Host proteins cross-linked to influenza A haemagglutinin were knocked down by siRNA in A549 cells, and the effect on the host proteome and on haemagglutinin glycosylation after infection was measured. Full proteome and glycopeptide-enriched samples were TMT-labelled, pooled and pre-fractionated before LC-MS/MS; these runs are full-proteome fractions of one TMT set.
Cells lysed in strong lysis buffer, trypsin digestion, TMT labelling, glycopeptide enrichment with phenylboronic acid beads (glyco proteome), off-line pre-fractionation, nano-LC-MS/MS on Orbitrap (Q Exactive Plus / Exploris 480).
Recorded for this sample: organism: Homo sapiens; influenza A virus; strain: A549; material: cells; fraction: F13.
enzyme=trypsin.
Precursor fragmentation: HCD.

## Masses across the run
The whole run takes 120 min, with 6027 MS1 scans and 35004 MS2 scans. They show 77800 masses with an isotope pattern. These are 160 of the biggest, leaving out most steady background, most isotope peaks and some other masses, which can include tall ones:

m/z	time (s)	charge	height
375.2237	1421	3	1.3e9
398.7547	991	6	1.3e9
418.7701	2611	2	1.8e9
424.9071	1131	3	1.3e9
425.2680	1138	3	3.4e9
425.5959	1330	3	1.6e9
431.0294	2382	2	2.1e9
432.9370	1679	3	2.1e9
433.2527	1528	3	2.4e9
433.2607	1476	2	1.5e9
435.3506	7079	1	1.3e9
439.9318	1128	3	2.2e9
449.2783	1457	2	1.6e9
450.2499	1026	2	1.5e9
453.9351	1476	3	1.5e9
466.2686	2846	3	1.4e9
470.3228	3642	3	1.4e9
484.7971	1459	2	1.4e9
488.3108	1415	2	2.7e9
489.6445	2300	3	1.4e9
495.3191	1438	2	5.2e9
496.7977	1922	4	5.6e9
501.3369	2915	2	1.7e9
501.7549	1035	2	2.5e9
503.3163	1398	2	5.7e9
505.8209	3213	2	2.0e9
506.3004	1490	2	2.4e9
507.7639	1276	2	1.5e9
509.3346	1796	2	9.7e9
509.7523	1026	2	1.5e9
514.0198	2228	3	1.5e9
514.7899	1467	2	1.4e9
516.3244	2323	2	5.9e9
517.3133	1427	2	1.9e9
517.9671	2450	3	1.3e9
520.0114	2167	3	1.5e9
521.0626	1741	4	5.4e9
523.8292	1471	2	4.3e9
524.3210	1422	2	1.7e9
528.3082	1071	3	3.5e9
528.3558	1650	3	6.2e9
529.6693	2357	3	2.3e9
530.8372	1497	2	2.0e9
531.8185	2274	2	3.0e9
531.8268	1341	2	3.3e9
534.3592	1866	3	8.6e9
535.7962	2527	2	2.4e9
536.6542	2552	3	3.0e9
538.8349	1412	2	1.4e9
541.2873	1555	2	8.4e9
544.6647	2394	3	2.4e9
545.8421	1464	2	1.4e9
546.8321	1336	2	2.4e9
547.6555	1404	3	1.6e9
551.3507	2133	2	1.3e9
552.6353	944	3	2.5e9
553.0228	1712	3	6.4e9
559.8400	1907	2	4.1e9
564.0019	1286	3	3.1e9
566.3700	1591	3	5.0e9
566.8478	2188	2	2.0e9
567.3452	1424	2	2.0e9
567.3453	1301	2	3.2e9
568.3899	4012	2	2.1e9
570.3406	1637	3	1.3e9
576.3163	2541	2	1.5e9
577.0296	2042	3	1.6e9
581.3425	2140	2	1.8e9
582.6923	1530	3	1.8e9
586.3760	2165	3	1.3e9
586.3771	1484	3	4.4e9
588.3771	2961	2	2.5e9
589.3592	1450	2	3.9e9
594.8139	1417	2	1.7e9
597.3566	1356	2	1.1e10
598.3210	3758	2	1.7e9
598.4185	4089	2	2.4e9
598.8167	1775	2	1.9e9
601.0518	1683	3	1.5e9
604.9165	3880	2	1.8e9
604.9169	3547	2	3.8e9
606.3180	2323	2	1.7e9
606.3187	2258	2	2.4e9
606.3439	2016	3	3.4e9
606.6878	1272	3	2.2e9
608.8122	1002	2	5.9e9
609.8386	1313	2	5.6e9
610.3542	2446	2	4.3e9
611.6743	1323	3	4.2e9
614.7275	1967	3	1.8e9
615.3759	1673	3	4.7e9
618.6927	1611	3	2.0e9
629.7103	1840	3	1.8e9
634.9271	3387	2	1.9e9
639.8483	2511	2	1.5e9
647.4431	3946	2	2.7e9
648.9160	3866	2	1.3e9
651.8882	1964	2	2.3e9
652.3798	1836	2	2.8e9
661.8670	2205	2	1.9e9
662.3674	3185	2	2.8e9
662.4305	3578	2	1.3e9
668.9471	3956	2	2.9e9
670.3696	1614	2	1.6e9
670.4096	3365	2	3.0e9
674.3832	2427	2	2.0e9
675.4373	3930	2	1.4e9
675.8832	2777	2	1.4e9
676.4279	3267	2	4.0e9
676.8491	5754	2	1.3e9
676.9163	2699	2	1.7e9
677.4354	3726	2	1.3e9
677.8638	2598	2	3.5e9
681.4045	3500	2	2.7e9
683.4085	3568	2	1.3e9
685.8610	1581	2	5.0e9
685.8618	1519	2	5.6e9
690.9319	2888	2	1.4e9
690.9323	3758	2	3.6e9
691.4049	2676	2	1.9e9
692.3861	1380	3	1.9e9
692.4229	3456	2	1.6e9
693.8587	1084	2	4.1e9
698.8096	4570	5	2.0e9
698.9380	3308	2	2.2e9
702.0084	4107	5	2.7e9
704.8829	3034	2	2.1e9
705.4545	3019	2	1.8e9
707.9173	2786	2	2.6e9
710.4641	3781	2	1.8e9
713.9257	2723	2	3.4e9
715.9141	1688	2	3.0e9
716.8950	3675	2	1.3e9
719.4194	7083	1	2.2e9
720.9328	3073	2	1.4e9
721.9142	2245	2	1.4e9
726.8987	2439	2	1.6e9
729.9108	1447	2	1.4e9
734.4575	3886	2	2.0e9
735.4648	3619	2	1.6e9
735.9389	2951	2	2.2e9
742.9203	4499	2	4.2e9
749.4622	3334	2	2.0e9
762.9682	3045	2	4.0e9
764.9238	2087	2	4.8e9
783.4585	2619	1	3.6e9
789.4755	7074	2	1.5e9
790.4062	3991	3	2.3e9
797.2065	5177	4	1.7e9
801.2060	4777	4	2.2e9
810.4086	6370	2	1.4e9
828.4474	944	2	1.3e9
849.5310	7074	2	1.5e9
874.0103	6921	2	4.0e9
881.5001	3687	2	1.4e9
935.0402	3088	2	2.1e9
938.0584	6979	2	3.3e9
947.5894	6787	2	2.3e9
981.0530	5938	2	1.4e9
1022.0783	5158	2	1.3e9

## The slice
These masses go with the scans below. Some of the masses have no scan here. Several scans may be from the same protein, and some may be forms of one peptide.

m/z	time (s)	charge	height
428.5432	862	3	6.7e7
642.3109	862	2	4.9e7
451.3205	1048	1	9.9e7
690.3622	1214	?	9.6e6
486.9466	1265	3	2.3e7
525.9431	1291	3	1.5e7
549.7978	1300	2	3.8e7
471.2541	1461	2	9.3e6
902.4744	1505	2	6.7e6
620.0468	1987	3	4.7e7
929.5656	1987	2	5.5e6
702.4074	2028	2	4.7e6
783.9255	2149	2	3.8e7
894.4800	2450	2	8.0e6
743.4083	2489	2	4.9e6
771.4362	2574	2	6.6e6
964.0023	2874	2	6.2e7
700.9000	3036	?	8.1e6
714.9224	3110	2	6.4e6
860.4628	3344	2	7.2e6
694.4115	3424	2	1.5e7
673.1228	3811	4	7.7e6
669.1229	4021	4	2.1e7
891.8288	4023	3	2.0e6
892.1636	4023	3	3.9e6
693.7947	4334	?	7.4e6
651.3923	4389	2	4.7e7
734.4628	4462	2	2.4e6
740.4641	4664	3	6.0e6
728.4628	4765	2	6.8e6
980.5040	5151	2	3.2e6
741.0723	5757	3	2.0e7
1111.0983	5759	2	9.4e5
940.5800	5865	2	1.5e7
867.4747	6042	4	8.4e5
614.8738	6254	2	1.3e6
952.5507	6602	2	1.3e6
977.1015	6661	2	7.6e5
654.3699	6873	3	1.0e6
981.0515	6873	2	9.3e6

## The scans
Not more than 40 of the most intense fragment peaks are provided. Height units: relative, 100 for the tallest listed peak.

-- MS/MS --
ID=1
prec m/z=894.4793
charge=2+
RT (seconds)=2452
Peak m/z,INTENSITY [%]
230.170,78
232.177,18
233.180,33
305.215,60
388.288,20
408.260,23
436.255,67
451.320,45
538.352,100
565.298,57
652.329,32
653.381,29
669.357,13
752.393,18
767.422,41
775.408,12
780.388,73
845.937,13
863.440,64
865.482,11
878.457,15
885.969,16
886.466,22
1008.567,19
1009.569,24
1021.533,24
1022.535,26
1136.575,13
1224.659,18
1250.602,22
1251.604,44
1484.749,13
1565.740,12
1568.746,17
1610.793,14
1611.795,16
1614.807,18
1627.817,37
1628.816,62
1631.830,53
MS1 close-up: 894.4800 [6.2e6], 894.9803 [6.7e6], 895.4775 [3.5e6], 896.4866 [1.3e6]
Assignment: [TMTpro]-MESQLQNDSK[TMTpro] - 0.99
Peak assignments: 451.320: y1 | 538.352: y2 | 653.381: y3 | 767.422: y4 | 1008.567: y6 | 436.255: b1 | 565.298: b2 | 652.329: b3 | 780.388: b4 | 1021.533: b6 | 1250.602: b8 | 878.457: y5-NH3 | 408.260: a1 | 752.393: a4 | 885.969: prec-NH3 2+ | 305.215: tag ion | 886.466: prec-NH3 2+ iso1 | 1009.569: y6 iso1 | 1022.535: b6 iso1

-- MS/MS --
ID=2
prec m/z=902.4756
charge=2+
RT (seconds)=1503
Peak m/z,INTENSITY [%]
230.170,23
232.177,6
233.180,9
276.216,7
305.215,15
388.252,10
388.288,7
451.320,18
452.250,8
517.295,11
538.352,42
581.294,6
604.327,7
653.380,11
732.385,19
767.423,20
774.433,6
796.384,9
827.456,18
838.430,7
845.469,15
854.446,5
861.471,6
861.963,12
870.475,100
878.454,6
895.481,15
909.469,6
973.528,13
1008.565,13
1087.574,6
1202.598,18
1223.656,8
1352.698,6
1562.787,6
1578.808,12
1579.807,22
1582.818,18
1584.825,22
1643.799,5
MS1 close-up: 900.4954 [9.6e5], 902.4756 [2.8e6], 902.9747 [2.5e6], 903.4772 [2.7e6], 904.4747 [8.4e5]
Relative to scan 1, this peptide measures about 15.99 Da heavier. Recurring here: scan 1's y1, y2, y3, y4 and y6. Shifted by that mass: scan 1's b1 to 452.250, b2 to 581.294, b4 to 796.384.
Assignment: [TMTpro]-M[Oxidation]ESQLQNDSK[TMTpro] - 0.99
Peak assignments: 451.320: y1 | 538.352: y2 | 653.380: y3 | 767.423: y4 | 895.481: y5 | 1008.565: y6 | 1223.656: y8 | 1352.698: y9 | 452.250: b1 | 581.294: b2 | 796.384: b4 | 909.469: b5 | 878.454: y5-NH3 | 517.295: b2-CH4SO | 604.327: b3-CH4SO | 732.385: b4-CH4SO | 845.469: b5-CH4SO | 973.528: b6-CH4SO | 1087.574: b7-CH4SO | 1202.598: b8-CH4SO | 870.475: prec-CH4SO 2+ | 305.215: tag ion

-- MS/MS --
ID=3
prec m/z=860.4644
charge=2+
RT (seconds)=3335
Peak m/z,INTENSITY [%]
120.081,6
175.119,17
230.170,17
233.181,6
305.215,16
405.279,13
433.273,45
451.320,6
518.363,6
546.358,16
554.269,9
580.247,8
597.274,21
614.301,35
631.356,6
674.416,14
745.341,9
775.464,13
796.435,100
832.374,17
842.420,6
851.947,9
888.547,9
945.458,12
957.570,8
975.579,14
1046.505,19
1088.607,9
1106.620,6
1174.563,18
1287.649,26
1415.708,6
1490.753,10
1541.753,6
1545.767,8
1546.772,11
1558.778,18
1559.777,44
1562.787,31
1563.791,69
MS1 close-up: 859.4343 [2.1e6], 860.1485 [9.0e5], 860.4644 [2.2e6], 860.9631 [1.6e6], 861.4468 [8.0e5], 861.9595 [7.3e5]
Assignment: [TMTpro]-QLQTLSMPGGGGNR - 0.99
Peak assignments: 175.119: y1 | 614.301: y7 | 745.341: y8 | 832.374: y9 | 945.458: y10 | 1046.505: y11 | 1174.563: y12 | 1287.649: y13 | 433.273: b1 | 546.358: b2 | 674.416: b3 | 775.464: b4 | 888.547: b5 | 975.579: b6 | 1106.620: b7 | 597.274: y7-NH3 | 957.570: b6-H2O | 1088.607: b7-H2O | 405.279: a1 | 518.363: a2 | 851.947: prec-NH3 2+ | 305.215: tag ion

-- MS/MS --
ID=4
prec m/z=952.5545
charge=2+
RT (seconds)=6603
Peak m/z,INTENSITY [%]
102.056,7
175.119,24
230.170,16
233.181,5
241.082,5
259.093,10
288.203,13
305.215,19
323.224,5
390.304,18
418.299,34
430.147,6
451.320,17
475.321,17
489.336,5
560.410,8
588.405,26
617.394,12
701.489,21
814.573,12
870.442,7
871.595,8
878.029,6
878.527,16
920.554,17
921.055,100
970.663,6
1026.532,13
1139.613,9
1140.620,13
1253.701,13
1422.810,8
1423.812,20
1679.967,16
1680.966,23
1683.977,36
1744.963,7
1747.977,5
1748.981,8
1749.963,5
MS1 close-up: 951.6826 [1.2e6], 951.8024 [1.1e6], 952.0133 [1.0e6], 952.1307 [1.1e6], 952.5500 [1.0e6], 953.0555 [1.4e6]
Assignment: [TMTpro]-LGLLLGVGGQM[Oxidation]QELR - 0.99
Peak assignments: 175.119: y1 | 288.203: y2 | 418.299: b1 | 475.321: b2 | 588.405: b3 | 701.489: b4 | 814.573: b5 | 871.595: b6 | 970.663: b7 | 870.442: y8-CH4SO | 1026.532: y10-CH4SO | 1139.613: y11-CH4SO | 1422.810: y14-CH4SO | 390.304: a1 | 560.410: a3 | 920.554: prec-CH4SO 2+ | 102.056: imm E | 305.215: tag ion

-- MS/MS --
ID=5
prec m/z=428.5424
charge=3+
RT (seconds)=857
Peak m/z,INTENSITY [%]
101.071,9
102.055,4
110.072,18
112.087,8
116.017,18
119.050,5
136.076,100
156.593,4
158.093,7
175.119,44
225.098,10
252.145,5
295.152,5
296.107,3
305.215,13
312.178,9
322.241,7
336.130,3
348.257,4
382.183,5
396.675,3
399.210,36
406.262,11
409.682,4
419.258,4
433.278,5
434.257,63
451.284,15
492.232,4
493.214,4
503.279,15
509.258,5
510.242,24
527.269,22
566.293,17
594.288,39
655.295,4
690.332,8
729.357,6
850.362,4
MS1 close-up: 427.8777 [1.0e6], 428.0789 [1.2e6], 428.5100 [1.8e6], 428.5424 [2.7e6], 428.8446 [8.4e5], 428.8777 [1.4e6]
Assignment: [TMTpro]-EC[Carbamidomethyl]YQSHR - 0.99
Peak assignments: 175.119: y1 | 312.178: y2 | 156.593: y2 2+ | 399.210: y3 | 527.269: y4 | 690.332: y5 | 850.362: y6 | 434.257: b1 | 594.288: b2 | 158.093: y1-NH3 | 295.152: y2-NH3 | 382.183: y3-NH3 | 509.258: y4-H2O | 510.242: y4-NH3 | 406.262: a1 | 566.293: a2 | 729.357: a3 | 225.098: int. SH | 101.071: imm Q | 102.055: imm E | 110.072: imm H | 112.087: imm R-NH3 | 136.076: imm Y | 305.215: tag ion

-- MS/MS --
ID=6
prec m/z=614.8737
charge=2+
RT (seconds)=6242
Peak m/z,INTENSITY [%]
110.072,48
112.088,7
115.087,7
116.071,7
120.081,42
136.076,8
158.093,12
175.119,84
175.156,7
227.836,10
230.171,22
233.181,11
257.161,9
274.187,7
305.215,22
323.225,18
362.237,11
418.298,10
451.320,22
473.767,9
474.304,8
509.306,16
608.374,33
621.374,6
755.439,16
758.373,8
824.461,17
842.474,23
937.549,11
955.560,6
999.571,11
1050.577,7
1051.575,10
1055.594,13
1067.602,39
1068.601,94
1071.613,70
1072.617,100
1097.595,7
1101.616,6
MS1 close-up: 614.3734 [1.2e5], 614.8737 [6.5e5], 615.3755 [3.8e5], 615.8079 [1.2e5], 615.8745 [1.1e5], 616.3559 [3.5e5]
Assignment: [TMTpro]-GFVFSLVR - 0.99
Peak assignments: 175.119: y1 | 274.187: y2 | 474.304: y4 | 621.374: y5 | 362.237: b1 | 509.306: b2 | 608.374: b3 | 755.439: b4 | 842.474: b5 | 955.560: b6 | 158.093: y1-NH3 | 257.161: y2-NH3 | 824.461: b5-H2O | 937.549: b6-H2O | 112.088: imm R-NH3 | 120.081: imm F | 305.215: tag ion

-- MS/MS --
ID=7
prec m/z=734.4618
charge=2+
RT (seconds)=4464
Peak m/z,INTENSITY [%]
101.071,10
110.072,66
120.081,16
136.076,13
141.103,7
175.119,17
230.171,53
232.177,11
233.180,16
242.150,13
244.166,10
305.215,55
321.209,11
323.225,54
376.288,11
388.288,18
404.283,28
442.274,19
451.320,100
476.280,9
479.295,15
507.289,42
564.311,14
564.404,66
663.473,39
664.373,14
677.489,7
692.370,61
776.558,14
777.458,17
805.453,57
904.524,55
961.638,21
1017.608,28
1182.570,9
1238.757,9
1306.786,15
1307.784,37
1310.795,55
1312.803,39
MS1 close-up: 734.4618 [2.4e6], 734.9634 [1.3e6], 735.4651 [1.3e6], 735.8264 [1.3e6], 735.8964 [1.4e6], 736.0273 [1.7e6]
Assignment: [TMTpro]-W[Oxidation]GQIVLK[TMTpro] - 0.90
Peak assignments: 451.320: y1 | 564.404: y2 | 663.473: y3 | 776.558: y4 | 961.638: y6 | 507.289: b1 | 564.311: b2 | 692.370: b3 | 805.453: b4 | 904.524: b5 | 1017.608: b6 | 479.295: a1 | 664.373: a3 | 777.458: a4 | 242.150: int. QI | 101.071: imm Q | 305.215: tag ion

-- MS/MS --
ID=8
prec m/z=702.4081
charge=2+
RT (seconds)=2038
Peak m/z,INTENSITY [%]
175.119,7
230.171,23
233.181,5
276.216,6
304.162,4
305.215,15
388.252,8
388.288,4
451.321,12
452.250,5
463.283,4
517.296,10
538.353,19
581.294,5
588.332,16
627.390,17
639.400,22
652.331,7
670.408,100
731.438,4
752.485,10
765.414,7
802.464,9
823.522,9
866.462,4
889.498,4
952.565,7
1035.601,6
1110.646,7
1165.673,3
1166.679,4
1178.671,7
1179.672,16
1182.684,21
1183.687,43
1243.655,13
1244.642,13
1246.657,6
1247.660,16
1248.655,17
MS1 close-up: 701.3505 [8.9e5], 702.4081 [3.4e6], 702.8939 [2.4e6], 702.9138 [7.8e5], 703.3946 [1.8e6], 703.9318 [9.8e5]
Assignment: [TMTpro]-M[Oxidation]EALTSK[TMTpro] - 0.99
Peak assignments: 451.321: y1 | 538.353: y2 | 639.400: y3 | 752.485: y4 | 823.522: y5 | 952.565: y6 | 452.250: b1 | 581.294: b2 | 652.331: b3 | 765.414: b4 | 866.462: b5 | 517.296: b2-CH4SO | 588.332: b3-CH4SO | 802.464: b5-CH4SO | 889.498: b6-CH4SO | 670.408: prec-CH4SO 2+ | 305.215: tag ion

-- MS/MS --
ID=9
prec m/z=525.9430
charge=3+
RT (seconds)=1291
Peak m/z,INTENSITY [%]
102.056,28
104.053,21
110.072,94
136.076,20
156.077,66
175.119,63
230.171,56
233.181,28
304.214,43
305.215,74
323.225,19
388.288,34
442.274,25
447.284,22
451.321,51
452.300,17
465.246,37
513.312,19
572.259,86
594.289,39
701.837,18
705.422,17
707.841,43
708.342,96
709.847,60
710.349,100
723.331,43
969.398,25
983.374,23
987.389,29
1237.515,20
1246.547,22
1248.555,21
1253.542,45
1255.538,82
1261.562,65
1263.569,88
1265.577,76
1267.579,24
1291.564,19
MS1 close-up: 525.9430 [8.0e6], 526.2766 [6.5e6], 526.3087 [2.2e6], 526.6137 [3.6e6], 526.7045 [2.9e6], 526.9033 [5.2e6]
Assignment: [TMTpro]-C[Carbamidomethyl]EEMDRK[TMTpro] - 0.99
Peak assignments: 451.321: y1 | 304.214: y2 2+ | 465.246: b1 | 594.289: b2 | 723.331: b3 | 969.398: b5 | 705.422: y3-NH3 | 102.056: imm E | 104.053: imm M | 305.215: tag ion

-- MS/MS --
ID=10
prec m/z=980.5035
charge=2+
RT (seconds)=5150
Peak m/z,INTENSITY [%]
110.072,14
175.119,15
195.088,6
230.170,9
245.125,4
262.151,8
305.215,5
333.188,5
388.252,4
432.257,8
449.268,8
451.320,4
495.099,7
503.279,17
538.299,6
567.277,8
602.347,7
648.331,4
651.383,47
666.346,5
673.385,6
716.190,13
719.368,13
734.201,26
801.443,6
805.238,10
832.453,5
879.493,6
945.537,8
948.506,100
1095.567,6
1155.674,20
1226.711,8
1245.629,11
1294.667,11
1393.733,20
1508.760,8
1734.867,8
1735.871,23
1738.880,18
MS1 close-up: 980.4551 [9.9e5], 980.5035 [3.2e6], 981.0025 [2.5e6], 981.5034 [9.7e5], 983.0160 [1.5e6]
Assignment: [TMTpro]-M[Oxidation]DVAQSELDIYLSR - 0.99
Peak assignments: 175.119: y1 | 262.151: y2 | 538.299: y4 | 651.383: y5 | 879.493: y7 | 1095.567: y9 | 1294.667: y11 | 1393.733: y12 | 1508.760: y13 | 567.277: b2 | 666.346: b3 | 245.125: y2-NH3 | 503.279: b2-CH4SO | 602.347: b3-CH4SO | 648.331: b3-H2O | 673.385: b4-CH4SO | 719.368: b4-H2O | 801.443: b5-CH4SO | 1245.629: b9-CH4SO | 948.506: prec-CH4SO 2+ | 305.215: tag ion

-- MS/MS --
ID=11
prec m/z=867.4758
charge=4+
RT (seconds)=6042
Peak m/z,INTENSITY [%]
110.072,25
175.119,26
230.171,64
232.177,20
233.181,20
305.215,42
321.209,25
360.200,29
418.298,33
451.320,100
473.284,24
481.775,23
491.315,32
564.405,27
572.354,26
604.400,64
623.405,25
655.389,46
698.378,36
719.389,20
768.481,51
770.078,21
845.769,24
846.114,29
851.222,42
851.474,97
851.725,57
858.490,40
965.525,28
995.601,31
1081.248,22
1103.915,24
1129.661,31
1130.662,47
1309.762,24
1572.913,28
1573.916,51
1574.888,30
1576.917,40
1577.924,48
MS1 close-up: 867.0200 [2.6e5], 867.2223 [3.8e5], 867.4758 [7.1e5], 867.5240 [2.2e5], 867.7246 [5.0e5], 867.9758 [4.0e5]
Assignment: [TMTpro]-C[Carbamidomethyl]LLDRVPEEEK[TMTpro]DTNVQVLM[Oxidation]VLGAGR with an M+1 precursor - 0.90
Peak assignments: 175.119: y1 | 360.200: y4 | 473.284: y5 | 572.354: y6 | 719.389: y7 | 481.775: b5 2+ | 698.378: b12 3+ | 770.078: b14 3+ | 965.525: b19 3+ | 655.389: y7-CH4SO | 995.601: y10-CH4SO | 1309.762: y13-CH4SO | 851.222: prec-CH4SO 4+ | 305.215: tag ion | 851.474: prec-CH4SO 4+ iso1 | 851.725: prec-CH4SO 4+ iso2

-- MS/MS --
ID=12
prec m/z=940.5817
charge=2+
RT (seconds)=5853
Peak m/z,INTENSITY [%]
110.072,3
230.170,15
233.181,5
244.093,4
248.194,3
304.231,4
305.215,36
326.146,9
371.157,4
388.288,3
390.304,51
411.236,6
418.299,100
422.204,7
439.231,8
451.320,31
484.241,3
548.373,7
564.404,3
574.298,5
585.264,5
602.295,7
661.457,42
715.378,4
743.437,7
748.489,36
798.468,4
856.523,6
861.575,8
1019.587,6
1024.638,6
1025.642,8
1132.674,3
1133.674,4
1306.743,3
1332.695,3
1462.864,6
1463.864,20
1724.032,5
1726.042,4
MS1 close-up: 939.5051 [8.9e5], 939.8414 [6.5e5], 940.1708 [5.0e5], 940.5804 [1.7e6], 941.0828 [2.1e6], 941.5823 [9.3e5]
Assignment: [TMTpro]-IPGGNIYISPLK[TMTpro] - 0.99
Peak assignments: 451.320: y1 | 564.404: y2 | 661.457: y3 | 748.489: y4 | 861.575: y5 | 1024.638: y6 | 1462.864: y11 | 418.299: b1 | 743.437: b5 | 856.523: b6 | 1019.587: b7 | 1132.674: b8 | 390.304: a1 | 326.146: int. PGGN | 439.231: int. PGGNI | 602.295: int. PGGNIY | 305.215: tag ion

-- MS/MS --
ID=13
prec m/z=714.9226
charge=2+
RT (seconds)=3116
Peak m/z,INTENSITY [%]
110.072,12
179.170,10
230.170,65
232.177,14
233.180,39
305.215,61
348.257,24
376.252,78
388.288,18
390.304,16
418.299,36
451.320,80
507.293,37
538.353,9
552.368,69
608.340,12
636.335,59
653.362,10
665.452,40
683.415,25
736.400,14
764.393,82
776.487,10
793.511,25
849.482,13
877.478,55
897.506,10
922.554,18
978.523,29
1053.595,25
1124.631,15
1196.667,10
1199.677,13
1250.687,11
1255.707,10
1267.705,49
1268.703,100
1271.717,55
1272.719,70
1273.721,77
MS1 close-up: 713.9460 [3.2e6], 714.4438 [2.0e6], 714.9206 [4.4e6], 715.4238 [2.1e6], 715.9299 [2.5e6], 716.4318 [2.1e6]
Assignment: [TMTpro]-AMEQLTK[TMTpro] - 0.99
Peak assignments: 451.320: y1 | 552.368: y2 | 665.452: y3 | 793.511: y4 | 922.554: y5 | 1053.595: y6 | 376.252: b1 | 507.293: b2 | 636.335: b3 | 764.393: b4 | 877.478: b5 | 978.523: b6 | 776.487: y4-NH3 | 348.257: a1 | 608.340: a3 | 736.400: a4 | 849.482: a5 | 305.215: tag ion

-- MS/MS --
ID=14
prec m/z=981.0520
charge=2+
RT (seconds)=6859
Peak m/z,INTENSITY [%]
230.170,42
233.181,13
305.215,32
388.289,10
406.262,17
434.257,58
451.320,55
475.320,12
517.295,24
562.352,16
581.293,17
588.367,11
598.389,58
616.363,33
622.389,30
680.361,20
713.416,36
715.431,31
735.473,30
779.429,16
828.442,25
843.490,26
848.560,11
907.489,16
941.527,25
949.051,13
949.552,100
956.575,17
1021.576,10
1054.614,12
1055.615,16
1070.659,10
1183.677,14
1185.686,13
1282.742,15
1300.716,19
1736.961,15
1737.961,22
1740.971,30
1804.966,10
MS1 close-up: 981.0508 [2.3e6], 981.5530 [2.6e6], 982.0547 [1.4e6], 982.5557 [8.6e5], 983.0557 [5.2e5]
Assignment: [TMTpro]-EM[Oxidation]VVQLLDDFK[TMTpro] - 0.99
Peak assignments: 451.320: y1 | 598.389: y2 | 713.416: y3 | 828.442: y4 | 941.527: y5 | 1054.614: y6 | 434.257: b1 | 581.293: b2 | 680.361: b3 | 779.429: b4 | 907.489: b5 | 517.295: b2-CH4SO | 616.363: b3-CH4SO | 715.431: b4-CH4SO | 843.490: b5-CH4SO | 956.575: b6-CH4SO | 406.262: a1 | 949.051: prec-CH4SO 2+ | 305.215: tag ion

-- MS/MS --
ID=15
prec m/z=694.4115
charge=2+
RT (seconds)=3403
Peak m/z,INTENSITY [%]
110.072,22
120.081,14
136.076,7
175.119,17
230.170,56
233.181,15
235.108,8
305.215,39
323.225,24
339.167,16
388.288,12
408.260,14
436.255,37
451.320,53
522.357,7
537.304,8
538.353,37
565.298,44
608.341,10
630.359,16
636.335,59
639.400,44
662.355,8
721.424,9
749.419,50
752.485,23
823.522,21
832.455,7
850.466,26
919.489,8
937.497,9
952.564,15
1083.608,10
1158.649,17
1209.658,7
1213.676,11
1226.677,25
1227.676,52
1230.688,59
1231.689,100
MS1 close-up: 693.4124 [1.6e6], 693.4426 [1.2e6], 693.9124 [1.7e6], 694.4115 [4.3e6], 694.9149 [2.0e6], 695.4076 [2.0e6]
Against scan 8, this peptide measures about 15.99 Da lighter. Shared peaks include scan 8's y1, y2, y3, y4, y5 and y6. Shifted by that mass: that scan's b1 to 436.255, b2 to 565.298, b3 to 636.335, b4 to 749.419, b5 to 850.466.
Assignment: [TMTpro]-MEALTSK[TMTpro] - 0.99
Peak assignments: 451.320: y1 | 538.353: y2 | 639.400: y3 | 752.485: y4 | 823.522: y5 | 952.564: y6 | 436.255: b1 | 565.298: b2 | 636.335: b3 | 749.419: b4 | 850.466: b5 | 937.497: b6 | 832.455: b5-H2O | 919.489: b6-H2O | 408.260: a1 | 537.304: a2 | 608.341: a3 | 721.424: a4 | 305.215: tag ion

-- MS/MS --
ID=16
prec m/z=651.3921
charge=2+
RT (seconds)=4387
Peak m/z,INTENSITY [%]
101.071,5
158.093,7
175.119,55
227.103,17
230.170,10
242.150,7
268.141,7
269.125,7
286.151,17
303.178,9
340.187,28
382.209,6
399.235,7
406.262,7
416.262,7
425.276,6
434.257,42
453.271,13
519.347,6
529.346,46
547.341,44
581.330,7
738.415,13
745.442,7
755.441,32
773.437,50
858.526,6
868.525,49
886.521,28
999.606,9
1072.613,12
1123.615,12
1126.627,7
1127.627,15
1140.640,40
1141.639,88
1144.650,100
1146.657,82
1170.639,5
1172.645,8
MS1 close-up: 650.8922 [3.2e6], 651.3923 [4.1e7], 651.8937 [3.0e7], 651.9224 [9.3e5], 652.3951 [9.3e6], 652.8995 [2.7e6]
Assignment: [TMTpro]-ELPELLQR - 0.99
Peak assignments: 175.119: y1 | 303.178: y2 | 416.262: y3 | 529.346: y4 | 755.441: y6 | 868.525: y7 | 434.257: b1 | 547.341: b2 | 773.437: b4 | 886.521: b5 | 999.606: b6 | 158.093: y1-NH3 | 286.151: y2-NH3 | 399.235: y3-NH3 | 738.415: y6-NH3 | 406.262: a1 | 519.347: a2 | 745.442: a4 | 858.526: a5 | 227.103: int. PE | 242.150: int. LQ | 340.187: int. LPE | 453.271: int. LPEL | 581.330: int. PELLQ | 101.071: imm Q

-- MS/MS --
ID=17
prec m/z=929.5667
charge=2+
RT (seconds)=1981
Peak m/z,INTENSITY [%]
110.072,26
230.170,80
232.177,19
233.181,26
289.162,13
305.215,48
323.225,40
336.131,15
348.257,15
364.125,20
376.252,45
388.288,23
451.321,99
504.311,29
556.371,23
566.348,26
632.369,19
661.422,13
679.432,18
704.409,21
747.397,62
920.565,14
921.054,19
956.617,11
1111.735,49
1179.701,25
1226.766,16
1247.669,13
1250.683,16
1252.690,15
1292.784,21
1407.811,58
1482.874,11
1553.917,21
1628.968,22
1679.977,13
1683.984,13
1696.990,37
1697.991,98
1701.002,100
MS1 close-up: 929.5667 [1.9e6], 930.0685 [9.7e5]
Assignment: [TMTpro]-AQQDK[TMTpro]LDK[TMTpro] - 0.99
Peak assignments: 451.321: y1 | 566.348: y2 | 679.432: y3 | 1111.735: y4 | 556.371: y4 2+ | 1226.766: y5 | 1482.874: y7 | 376.252: b1 | 504.311: b2 | 632.369: b3 | 747.397: b4 | 1179.701: b5 | 1292.784: b6 | 1407.811: b7 | 704.409: b7 2+ | 661.422: y3-H2O | 348.257: a1 | 920.565: prec-H2O 2+ | 921.054: prec-NH3 2+ | 305.215: tag ion

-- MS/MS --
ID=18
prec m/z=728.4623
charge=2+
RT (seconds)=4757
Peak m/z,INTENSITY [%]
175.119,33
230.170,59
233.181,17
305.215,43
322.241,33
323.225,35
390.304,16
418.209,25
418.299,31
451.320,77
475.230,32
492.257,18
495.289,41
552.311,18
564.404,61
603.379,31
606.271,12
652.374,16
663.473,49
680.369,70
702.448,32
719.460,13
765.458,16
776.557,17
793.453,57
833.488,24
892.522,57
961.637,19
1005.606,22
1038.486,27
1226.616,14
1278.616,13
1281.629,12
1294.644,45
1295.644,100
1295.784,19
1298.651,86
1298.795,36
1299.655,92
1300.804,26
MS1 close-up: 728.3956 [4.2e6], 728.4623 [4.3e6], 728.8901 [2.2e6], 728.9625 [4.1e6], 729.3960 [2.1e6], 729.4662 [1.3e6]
Compared with scan 7, this peptide measures about 12.00 Da lighter. Shared peaks include that scan's y1, y2, y3, y4 and y6. Moved by the same mass: scan 7's b1 to 495.289, b2 to 552.311, b3 to 680.369, b4 to 793.453, b5 to 892.522.
Assignment: [TMTpro]-W[Trp->Kynurenin]GQIVLK[TMTpro] - 0.90
Peak assignments: 451.320: y1 | 564.404: y2 | 663.473: y3 | 776.557: y4 | 961.637: y6 | 495.289: b1 | 552.311: b2 | 680.369: b3 | 793.453: b4 | 892.522: b5 | 1005.606: b6 | 652.374: a3 | 765.458: a4 | 719.460: prec-H2O 2+ | 305.215: tag ion

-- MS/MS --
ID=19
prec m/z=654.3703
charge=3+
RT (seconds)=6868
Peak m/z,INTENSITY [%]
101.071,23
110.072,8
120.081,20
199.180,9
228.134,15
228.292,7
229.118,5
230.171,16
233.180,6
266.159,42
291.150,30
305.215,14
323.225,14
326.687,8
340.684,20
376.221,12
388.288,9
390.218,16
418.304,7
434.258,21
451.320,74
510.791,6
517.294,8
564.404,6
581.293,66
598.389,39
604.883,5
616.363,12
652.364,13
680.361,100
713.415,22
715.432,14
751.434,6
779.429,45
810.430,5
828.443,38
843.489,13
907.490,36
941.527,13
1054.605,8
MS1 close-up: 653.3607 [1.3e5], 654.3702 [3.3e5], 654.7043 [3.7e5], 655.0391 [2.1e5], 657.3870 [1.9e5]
Same neutral mass as scan 14, in a different charge state and at about the same time. Shared peaks include that scan's b4, b5, y1, y2, y3, y4, y5 and y6.
Assignment: [TMTpro]-EM[Oxidation]VVQLLDDFK[TMTpro] - 0.99
Peak assignments: 451.320: y1 | 598.389: y2 | 713.415: y3 | 828.443: y4 | 941.527: y5 | 1054.605: y6 | 434.258: b1 | 581.293: b2 | 680.361: b3 | 779.429: b4 | 907.490: b5 | 810.430: y4-H2O | 517.294: b2-CH4SO | 616.363: b3-CH4SO | 715.432: b4-CH4SO | 843.489: b5-CH4SO | 652.364: a3 | 751.434: a4 | 228.134: int. VQ | 229.118: int. LD | 101.071: imm Q | 120.081: imm F | 305.215: tag ion

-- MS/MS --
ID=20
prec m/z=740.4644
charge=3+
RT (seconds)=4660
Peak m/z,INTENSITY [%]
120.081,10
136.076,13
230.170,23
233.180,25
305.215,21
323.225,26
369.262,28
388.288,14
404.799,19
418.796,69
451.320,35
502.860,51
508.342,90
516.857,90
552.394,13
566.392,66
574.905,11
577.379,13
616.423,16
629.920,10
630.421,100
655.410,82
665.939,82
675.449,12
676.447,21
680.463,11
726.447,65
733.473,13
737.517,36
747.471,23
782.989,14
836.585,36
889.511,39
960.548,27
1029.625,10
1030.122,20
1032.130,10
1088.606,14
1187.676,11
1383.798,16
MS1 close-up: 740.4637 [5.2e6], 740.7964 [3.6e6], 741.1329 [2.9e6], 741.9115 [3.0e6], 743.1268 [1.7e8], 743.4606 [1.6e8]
Assignment: [TMTpro]-K[TMTpro]VPVVQAYAFGK[TMTpro] - 0.99
Peak assignments: 451.320: y1 | 508.342: y2 | 655.410: y3 | 726.447: y4 | 889.511: y5 | 960.548: y6 | 1088.606: y7 | 1187.676: y8 | 1383.798: y10 | 737.517: b1 | 369.262: b1 2+ | 836.585: b2 | 418.796: b2 2+ | 516.857: b4 2+ | 566.392: b5 2+ | 630.421: b6 2+ | 665.939: b7 2+ | 747.471: b8 2+ | 782.989: b9 2+ | 120.081: imm F | 136.076: imm Y | 305.215: tag ion

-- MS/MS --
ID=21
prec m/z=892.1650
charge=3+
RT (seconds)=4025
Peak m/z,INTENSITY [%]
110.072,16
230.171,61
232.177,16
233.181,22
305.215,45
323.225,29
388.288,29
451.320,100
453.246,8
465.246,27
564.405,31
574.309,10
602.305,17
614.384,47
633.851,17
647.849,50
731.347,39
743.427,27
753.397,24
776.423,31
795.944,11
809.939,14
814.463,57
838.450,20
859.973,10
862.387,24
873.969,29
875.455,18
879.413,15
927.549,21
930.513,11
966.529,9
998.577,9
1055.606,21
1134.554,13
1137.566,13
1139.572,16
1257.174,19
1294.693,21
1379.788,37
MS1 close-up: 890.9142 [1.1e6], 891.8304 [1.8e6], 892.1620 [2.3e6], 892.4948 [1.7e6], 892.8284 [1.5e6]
Assignment: [TMTpro]-C[Carbamidomethyl]HEMK[TMTpro]PNLGAIAEYK[TMTpro] with an M+1 precursor - 0.99
Peak assignments: 451.320: y1 | 614.384: y2 | 743.427: y3 | 814.463: y4 | 927.549: y5 | 998.577: y6 | 1055.606: y7 | 1379.788: y10 | 465.246: b1 | 602.305: b2 | 731.347: b3 | 862.387: b4 | 1294.693: b5 | 647.849: b5 2+ | 753.397: b7 2+ | 809.939: b8 2+ | 838.450: b9 2+ | 873.969: b10 2+ | 930.513: b11 2+ | 574.309: a2 | 453.246: int. PNLGA | 110.072: imm H | 305.215: tag ion

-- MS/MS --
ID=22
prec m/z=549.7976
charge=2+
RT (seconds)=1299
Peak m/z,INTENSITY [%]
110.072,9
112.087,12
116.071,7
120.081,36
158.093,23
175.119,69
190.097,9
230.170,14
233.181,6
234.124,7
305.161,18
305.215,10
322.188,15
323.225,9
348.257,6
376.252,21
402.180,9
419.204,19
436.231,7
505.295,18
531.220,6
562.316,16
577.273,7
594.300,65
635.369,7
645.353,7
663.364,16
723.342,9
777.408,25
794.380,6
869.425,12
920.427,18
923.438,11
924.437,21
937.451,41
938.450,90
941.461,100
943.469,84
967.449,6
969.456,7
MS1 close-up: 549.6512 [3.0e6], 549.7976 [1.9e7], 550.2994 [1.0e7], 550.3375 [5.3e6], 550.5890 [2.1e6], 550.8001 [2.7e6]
Assignment: [TMTpro]-AEGTNFR - 0.99
Peak assignments: 175.119: y1 | 322.188: y2 | 436.231: y3 | 594.300: y5 | 723.342: y6 | 376.252: b1 | 505.295: b2 | 562.316: b3 | 663.364: b4 | 777.408: b5 | 158.093: y1-NH3 | 305.161: y2-NH3 | 419.204: y3-NH3 | 577.273: y5-NH3 | 645.353: b4-H2O | 348.257: a1 | 635.369: a4 | 112.087: imm R-NH3 | 120.081: imm F | 305.215: tag ion

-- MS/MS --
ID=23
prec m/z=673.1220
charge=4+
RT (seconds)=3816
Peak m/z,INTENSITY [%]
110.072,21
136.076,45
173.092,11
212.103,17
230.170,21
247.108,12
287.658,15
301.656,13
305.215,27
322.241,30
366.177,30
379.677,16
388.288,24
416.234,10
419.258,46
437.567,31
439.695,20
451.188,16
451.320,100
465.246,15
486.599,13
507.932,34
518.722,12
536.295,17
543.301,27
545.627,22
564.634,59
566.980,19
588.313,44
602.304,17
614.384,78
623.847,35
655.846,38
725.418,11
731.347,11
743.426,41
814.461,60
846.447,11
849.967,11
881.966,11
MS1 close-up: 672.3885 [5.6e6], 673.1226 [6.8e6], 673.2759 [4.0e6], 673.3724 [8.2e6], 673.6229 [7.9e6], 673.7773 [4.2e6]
Assignment: [TMTpro]-C[Carbamidomethyl]HEM[Oxidation]K[TMTpro]PNLGAIAEYK[TMTpro] - 0.99
Peak assignments: 451.320: y1 | 614.384: y2 | 743.426: y3 | 814.461: y4 | 465.246: b1 | 602.304: b2 | 301.656: b2 2+ | 731.347: b3 | 366.177: b3 2+ | 439.695: b4 2+ | 655.846: b5 2+ | 437.567: b5 3+ | 507.932: b7 3+ | 545.627: b8 3+ | 846.447: b9 2+ | 564.634: b9 3+ | 881.966: b10 2+ | 588.313: b10 3+ | 725.418: y3-H2O | 212.103: int. PN | 110.072: imm H | 136.076: imm Y | 305.215: tag ion

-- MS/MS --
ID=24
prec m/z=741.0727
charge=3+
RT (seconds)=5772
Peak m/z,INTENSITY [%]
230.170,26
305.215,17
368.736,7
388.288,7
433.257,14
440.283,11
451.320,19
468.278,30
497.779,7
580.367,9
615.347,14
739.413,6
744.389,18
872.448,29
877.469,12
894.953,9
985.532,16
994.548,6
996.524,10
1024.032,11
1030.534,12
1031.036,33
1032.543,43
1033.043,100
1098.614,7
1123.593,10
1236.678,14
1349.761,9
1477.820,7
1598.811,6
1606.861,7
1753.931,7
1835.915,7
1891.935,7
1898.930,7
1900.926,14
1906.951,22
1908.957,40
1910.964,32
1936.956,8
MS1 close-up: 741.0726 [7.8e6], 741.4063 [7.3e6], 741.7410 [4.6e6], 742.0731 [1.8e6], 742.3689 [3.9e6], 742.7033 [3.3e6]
Assignment: [TMTpro]-YFEQLLEEEREK[TMTpro] - 0.99
Peak assignments: 451.320: y1 | 580.367: y2 | 368.736: y3 2+ | 433.257: y4 2+ | 994.548: y5 | 497.779: y5 2+ | 1123.593: y6 | 1236.678: y7 | 1349.761: y8 | 1477.820: y9 | 739.413: y9 2+ | 1606.861: y10 | 1753.931: y11 | 877.469: y11 2+ | 468.278: b1 | 615.347: b2 | 744.389: b3 | 872.448: b4 | 985.532: b5 | 1098.614: b6 | 440.283: a1 | 305.215: tag ion

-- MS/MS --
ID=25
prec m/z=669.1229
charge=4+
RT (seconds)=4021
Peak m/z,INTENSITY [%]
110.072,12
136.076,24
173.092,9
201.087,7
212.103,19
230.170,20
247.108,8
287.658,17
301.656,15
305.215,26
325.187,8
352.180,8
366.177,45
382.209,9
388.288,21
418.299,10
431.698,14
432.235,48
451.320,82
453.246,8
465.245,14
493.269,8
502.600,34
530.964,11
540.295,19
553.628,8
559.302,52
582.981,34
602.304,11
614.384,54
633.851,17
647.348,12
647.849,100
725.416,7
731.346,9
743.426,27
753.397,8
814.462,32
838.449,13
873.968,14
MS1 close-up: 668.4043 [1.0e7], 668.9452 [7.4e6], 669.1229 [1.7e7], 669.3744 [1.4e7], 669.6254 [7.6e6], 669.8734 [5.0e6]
Relative to scan 23, this peptide measures about 16.00 Da lighter. Recurring here: scan 23's b2, b2 2+, b3, b3 2+, y1, y2, y3 and y4. Moved by the same mass, divided by the ion's charge: that scan's b4 2+ to 431.698, b5 2+ to 647.849, b5 3+ to 432.235, b7 3+ to 502.600, b8 3+ to 540.295.
Assignment: [TMTpro]-C[Carbamidomethyl]HEMK[TMTpro]PNLGAIAEYK[TMTpro] - 0.99
Peak assignments: 451.320: y1 | 614.384: y2 | 743.426: y3 | 814.462: y4 | 465.245: b1 | 602.304: b2 | 301.656: b2 2+ | 731.346: b3 | 366.177: b3 2+ | 431.698: b4 2+ | 647.849: b5 2+ | 432.235: b5 3+ | 753.397: b7 2+ | 502.600: b7 3+ | 540.295: b8 3+ | 838.449: b9 2+ | 559.302: b9 3+ | 873.968: b10 2+ | 582.981: b10 3+ | 725.416: y3-H2O | 173.092: int. AE-CO | 201.087: int. AE | 212.103: int. PN | 325.187: int. PNL | 382.209: int. PNLG | 453.246: int. PNLGA | 110.072: imm H | 136.076: imm Y | 305.215: tag ion

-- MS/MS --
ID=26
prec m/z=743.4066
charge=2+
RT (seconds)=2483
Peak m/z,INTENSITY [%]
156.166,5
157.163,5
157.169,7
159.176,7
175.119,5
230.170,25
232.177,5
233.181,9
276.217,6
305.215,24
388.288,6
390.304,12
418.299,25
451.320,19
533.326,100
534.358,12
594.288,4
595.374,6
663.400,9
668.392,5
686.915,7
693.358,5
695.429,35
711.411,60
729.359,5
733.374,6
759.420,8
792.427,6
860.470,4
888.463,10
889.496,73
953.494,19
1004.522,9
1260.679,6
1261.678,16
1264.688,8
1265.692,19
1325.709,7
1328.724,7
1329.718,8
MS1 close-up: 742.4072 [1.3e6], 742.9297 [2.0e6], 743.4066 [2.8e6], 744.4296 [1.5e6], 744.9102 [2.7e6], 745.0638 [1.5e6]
Assignment: [TMTpro]-LDPEEM[Oxidation]K[TMTpro] - 0.90
Peak assignments: 451.320: y1 | 953.494: y5 | 418.299: b1 | 533.326: b2 | 759.420: b4 | 888.463: b5 | 534.358: y2-CH4SO | 663.400: y3-CH4SO | 889.496: y5-CH4SO | 1004.522: y6-CH4SO | 390.304: a1 | 860.470: a5 | 711.411: prec-CH4SO 2+ | 305.215: tag ion

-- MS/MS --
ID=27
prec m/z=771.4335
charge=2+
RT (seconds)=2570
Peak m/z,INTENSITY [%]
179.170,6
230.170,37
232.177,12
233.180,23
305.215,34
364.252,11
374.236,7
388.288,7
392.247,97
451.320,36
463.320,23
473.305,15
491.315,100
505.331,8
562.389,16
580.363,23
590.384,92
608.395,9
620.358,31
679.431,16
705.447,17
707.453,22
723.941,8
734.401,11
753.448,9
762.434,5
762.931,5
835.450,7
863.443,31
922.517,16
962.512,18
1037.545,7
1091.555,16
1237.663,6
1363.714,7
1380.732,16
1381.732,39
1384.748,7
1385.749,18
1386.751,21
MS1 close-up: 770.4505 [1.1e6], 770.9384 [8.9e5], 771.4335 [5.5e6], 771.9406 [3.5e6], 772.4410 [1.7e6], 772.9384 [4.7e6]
Assignment: [TMTpro]-SLDNEVEK[TMTpro] - 0.90
Peak assignments: 451.320: y1 | 580.363: y2 | 679.431: y3 | 922.517: y5 | 1037.545: y6 | 392.247: b1 | 505.331: b2 | 620.358: b3 | 734.401: b4 | 863.443: b5 | 962.512: b6 | 1091.555: b7 | 364.252: a1 | 835.450: a5 | 762.434: prec-H2O 2+ | 762.931: prec-NH3 2+ | 305.215: tag ion

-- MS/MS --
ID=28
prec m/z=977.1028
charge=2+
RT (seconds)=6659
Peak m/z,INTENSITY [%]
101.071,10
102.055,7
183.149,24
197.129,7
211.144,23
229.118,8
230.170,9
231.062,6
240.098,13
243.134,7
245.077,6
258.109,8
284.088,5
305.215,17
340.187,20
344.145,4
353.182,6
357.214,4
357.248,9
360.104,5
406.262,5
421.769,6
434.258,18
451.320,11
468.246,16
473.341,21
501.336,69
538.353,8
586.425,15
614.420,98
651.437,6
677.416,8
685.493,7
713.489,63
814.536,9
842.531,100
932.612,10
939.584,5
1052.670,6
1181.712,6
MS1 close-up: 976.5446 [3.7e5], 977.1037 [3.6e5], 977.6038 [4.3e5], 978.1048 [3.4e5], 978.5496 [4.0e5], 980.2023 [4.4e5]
Assignment: [TMTpro]-EPIYTLPAIISK[TMTpro] - 0.90
Peak assignments: 451.320: y1 | 538.353: y2 | 651.437: y3 | 932.612: y6 | 434.258: b1 | 406.262: a1 | 102.055: imm E | 305.215: tag ion

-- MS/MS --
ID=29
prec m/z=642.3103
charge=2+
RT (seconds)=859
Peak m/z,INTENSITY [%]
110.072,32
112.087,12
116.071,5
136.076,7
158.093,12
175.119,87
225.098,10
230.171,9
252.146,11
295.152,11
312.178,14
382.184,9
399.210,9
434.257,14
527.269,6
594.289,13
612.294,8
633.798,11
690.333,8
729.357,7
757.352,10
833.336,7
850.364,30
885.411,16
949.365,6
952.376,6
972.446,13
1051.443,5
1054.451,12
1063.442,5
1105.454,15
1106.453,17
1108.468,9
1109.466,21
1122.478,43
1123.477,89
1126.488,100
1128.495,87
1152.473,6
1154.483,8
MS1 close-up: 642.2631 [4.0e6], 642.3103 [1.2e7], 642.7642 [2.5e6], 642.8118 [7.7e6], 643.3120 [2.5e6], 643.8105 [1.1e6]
Same neutral mass as scan 5, in a different charge state and at about the same time. Shared peaks include scan 5's b1, b2, y1, y2, y3, y4, y5 and y6.
Assignment: [TMTpro]-EC[Carbamidomethyl]YQSHR - 0.99
Peak assignments: 175.119: y1 | 312.178: y2 | 399.210: y3 | 527.269: y4 | 690.333: y5 | 850.364: y6 | 434.257: b1 | 594.289: b2 | 757.352: b3 | 885.411: b4 | 972.446: b5 | 158.093: y1-NH3 | 295.152: y2-NH3 | 382.184: y3-NH3 | 833.336: y6-NH3 | 729.357: a3 | 633.798: prec-NH3 2+ | 110.072: imm H | 112.087: imm R-NH3 | 136.076: imm Y

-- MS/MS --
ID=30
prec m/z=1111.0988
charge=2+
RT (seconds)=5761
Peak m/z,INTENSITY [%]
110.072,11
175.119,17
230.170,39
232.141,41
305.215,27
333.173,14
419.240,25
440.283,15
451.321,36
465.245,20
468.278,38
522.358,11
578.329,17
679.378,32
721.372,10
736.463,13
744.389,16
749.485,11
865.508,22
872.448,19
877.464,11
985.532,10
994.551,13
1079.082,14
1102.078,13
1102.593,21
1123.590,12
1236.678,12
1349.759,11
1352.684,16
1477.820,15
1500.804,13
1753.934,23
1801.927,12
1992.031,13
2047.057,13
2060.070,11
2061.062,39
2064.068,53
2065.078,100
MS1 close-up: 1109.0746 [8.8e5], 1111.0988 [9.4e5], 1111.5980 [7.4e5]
Same neutral mass as scan 24, at another charge and at about the same time. The peaks in common include scan 24's y1, y5, y6, y7, y8, y9, y11 and y11 2+.
Assignment: [TMTpro]-YFEQLLEEEREK[TMTpro] - 0.90
Peak assignments: 451.321: y1 | 736.463: y3 | 865.508: y4 | 994.551: y5 | 1123.590: y6 | 1236.678: y7 | 1349.759: y8 | 1477.820: y9 | 1753.934: y11 | 877.464: y11 2+ | 468.278: b1 | 744.389: b3 | 872.448: b4 | 985.532: b5 | 440.283: a1 | 1102.593: prec-NH3 2+ | 305.215: tag ion

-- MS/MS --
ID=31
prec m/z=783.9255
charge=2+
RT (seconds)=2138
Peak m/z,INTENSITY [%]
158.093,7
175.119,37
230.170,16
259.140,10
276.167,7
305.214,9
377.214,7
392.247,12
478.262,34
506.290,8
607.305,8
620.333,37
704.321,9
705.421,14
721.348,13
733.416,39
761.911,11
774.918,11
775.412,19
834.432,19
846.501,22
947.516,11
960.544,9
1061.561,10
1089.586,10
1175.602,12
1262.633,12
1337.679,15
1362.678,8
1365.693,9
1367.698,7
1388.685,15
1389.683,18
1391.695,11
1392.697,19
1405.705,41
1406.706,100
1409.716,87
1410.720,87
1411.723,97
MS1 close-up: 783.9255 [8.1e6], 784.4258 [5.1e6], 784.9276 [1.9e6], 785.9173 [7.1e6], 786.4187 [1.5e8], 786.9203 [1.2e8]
Assignment: [TMTpro]-SNNIINETTTR - 0.99
Peak assignments: 175.119: y1 | 276.167: y2 | 377.214: y3 | 478.262: y4 | 607.305: y5 | 721.348: y6 | 834.432: y7 | 947.516: y8 | 1061.561: y9 | 1175.602: y10 | 392.247: b1 | 506.290: b2 | 620.333: b3 | 733.416: b4 | 846.501: b5 | 960.544: b6 | 1089.586: b7 | 158.093: y1-NH3 | 259.140: y2-NH3 | 704.321: y6-NH3 | 705.421: a4 | 774.918: prec-H2O 2+ | 775.412: prec-NH3 2+ | 305.214: tag ion

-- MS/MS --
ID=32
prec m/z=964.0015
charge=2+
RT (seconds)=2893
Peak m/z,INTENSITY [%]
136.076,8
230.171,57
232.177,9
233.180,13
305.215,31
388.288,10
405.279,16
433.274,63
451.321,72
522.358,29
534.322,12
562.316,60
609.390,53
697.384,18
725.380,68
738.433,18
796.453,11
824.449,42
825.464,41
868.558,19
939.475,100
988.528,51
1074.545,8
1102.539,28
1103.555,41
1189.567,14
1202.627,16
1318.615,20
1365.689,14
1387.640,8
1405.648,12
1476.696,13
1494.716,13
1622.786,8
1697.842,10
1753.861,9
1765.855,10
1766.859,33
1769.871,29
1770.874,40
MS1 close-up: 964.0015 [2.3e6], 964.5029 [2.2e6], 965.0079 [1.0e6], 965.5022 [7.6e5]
Assignment: [TMTpro]-QEYVDYSESAK[TMTpro] - 0.99
Peak assignments: 451.321: y1 | 522.358: y2 | 609.390: y3 | 738.433: y4 | 825.464: y5 | 988.528: y6 | 1103.555: y7 | 1202.627: y8 | 1365.689: y9 | 433.274: b1 | 562.316: b2 | 725.380: b3 | 824.449: b4 | 939.475: b5 | 1102.539: b6 | 1189.567: b7 | 1318.615: b8 | 1405.648: b9 | 1476.696: b10 | 1387.640: b9-H2O | 405.279: a1 | 534.322: a2 | 697.384: a3 | 796.453: a4 | 1074.545: a6 | 136.076: imm Y | 305.215: tag ion

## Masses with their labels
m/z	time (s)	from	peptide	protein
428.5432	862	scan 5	[TMTpro]-EC[Carbamidomethyl]YQSHR	PDCD6IP
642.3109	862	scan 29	[TMTpro]-EC[Carbamidomethyl]YQSHR	PDCD6IP
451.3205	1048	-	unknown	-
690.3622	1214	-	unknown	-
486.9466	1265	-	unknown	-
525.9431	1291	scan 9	[TMTpro]-C[Carbamidomethyl]EEMDRK[TMTpro]	ATP6V0A1
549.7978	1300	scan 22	[TMTpro]-AEGTNFR	PDCD6IP
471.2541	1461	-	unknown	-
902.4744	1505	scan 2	[TMTpro]-M[Oxidation]ESQLQNDSK[TMTpro]	SMC4
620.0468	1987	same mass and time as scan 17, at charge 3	[TMTpro]-AQQDK[TMTpro]LDK[TMTpro]	SMC4
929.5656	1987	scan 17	[TMTpro]-AQQDK[TMTpro]LDK[TMTpro]	SMC4
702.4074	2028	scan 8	[TMTpro]-M[Oxidation]EALTSK[TMTpro]	P4HA2
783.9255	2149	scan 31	[TMTpro]-SNNIINETTTR	SMC4
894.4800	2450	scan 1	[TMTpro]-MESQLQNDSK[TMTpro]	SMC4
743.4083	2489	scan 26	[TMTpro]-LDPEEM[Oxidation]K[TMTpro]	TOMM5
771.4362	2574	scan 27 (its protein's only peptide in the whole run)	[TMTpro]-SLDNEVEK[TMTpro]	NOSTRIN (rests on one peptide)
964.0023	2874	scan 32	[TMTpro]-QEYVDYSESAK[TMTpro]	DKC1
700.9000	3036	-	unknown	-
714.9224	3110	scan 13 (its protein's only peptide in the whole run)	[TMTpro]-AMEQLTK[TMTpro]	PLCB3 (rests on one peptide)
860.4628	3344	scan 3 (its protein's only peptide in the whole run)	[TMTpro]-QLQTLSMPGGGGNR	TTC7A (rests on one peptide)
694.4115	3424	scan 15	[TMTpro]-MEALTSK[TMTpro]	P4HA2
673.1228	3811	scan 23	[TMTpro]-C[Carbamidomethyl]HEM[Oxidation]K[TMTpro]PNLGAIAEYK[TMTpro]	SMC4
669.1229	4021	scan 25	[TMTpro]-C[Carbamidomethyl]HEMK[TMTpro]PNLGAIAEYK[TMTpro]	SMC4
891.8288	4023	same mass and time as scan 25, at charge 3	[TMTpro]-C[Carbamidomethyl]HEMK[TMTpro]PNLGAIAEYK[TMTpro]	SMC4
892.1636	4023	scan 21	[TMTpro]-C[Carbamidomethyl]HEMK[TMTpro]PNLGAIAEYK[TMTpro] with an M+1 precursor	SMC4
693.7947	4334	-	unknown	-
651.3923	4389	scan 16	[TMTpro]-ELPELLQR	PDCD6IP
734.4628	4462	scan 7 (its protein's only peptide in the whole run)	[TMTpro]-W[Oxidation]GQIVLK[TMTpro]	RNPEP (rests on one peptide)
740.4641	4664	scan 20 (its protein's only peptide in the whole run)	[TMTpro]-K[TMTpro]VPVVQAYAFGK[TMTpro]	NT5E (rests on one peptide)
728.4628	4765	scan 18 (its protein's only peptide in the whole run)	[TMTpro]-W[Trp->Kynurenin]GQIVLK[TMTpro]	RNPEP (rests on one peptide)
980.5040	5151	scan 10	[TMTpro]-M[Oxidation]DVAQSELDIYLSR	SMC4
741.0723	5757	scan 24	[TMTpro]-YFEQLLEEEREK[TMTpro]	P4HA2
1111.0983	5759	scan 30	[TMTpro]-YFEQLLEEEREK[TMTpro]	P4HA2
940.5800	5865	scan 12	[TMTpro]-IPGGNIYISPLK[TMTpro]	RB1
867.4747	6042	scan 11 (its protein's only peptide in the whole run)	[TMTpro]-C[Carbamidomethyl]LLDRVPEEEK[TMTpro]DTNVQVLM[Oxidation]VLGAGR with an M+1 precursor	PRMT5 (rests on one peptide)
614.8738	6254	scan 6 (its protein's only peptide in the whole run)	[TMTpro]-GFVFSLVR	DOCK6 (rests on one peptide)
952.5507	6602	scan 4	[TMTpro]-LGLLLGVGGQM[Oxidation]QELR	DKC1
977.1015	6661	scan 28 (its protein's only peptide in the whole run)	[TMTpro]-EPIYTLPAIISK[TMTpro]	ARHGAP42 (rests on one peptide)
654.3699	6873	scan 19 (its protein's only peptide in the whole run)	[TMTpro]-EM[Oxidation]VVQLLDDFK[TMTpro]	SRPK1 (rests on one peptide)
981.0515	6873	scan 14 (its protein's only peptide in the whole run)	[TMTpro]-EM[Oxidation]VVQLLDDFK[TMTpro]	SRPK1 (rests on one peptide)

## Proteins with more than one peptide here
- Scans 1, 2, 10, 17, 21, 23, 25 and 31: 5 peptides of Structural maintenance of chromosomes protein 4 (SMC4, Q9NTJ3). These scans cover residues 435-445, 499-512, 779-788, 901-908 and 1083-1097 of its 1288 residues.
- Scans 4 and 32: 2 peptides of H/ACA ribonucleoprotein complex subunit DKC1 (DKC1, O60832). These scans cover residues 233-247 and 414-424 of its 514 residues.
- Scans 5, 16, 22 and 29: 3 peptides of Programmed cell death 6-interacting protein (PDCD6IP, Q8WUM4). These scans cover residues 439-446, 490-496 and 511-517 of its 868 residues.
- Scans 8, 15, 24 and 30: 2 peptides of Prolyl 4-hydroxylase subunit alpha-2 (P4HA2, O15460). These scans cover residues 65-71 and 249-260 of its 535 residues.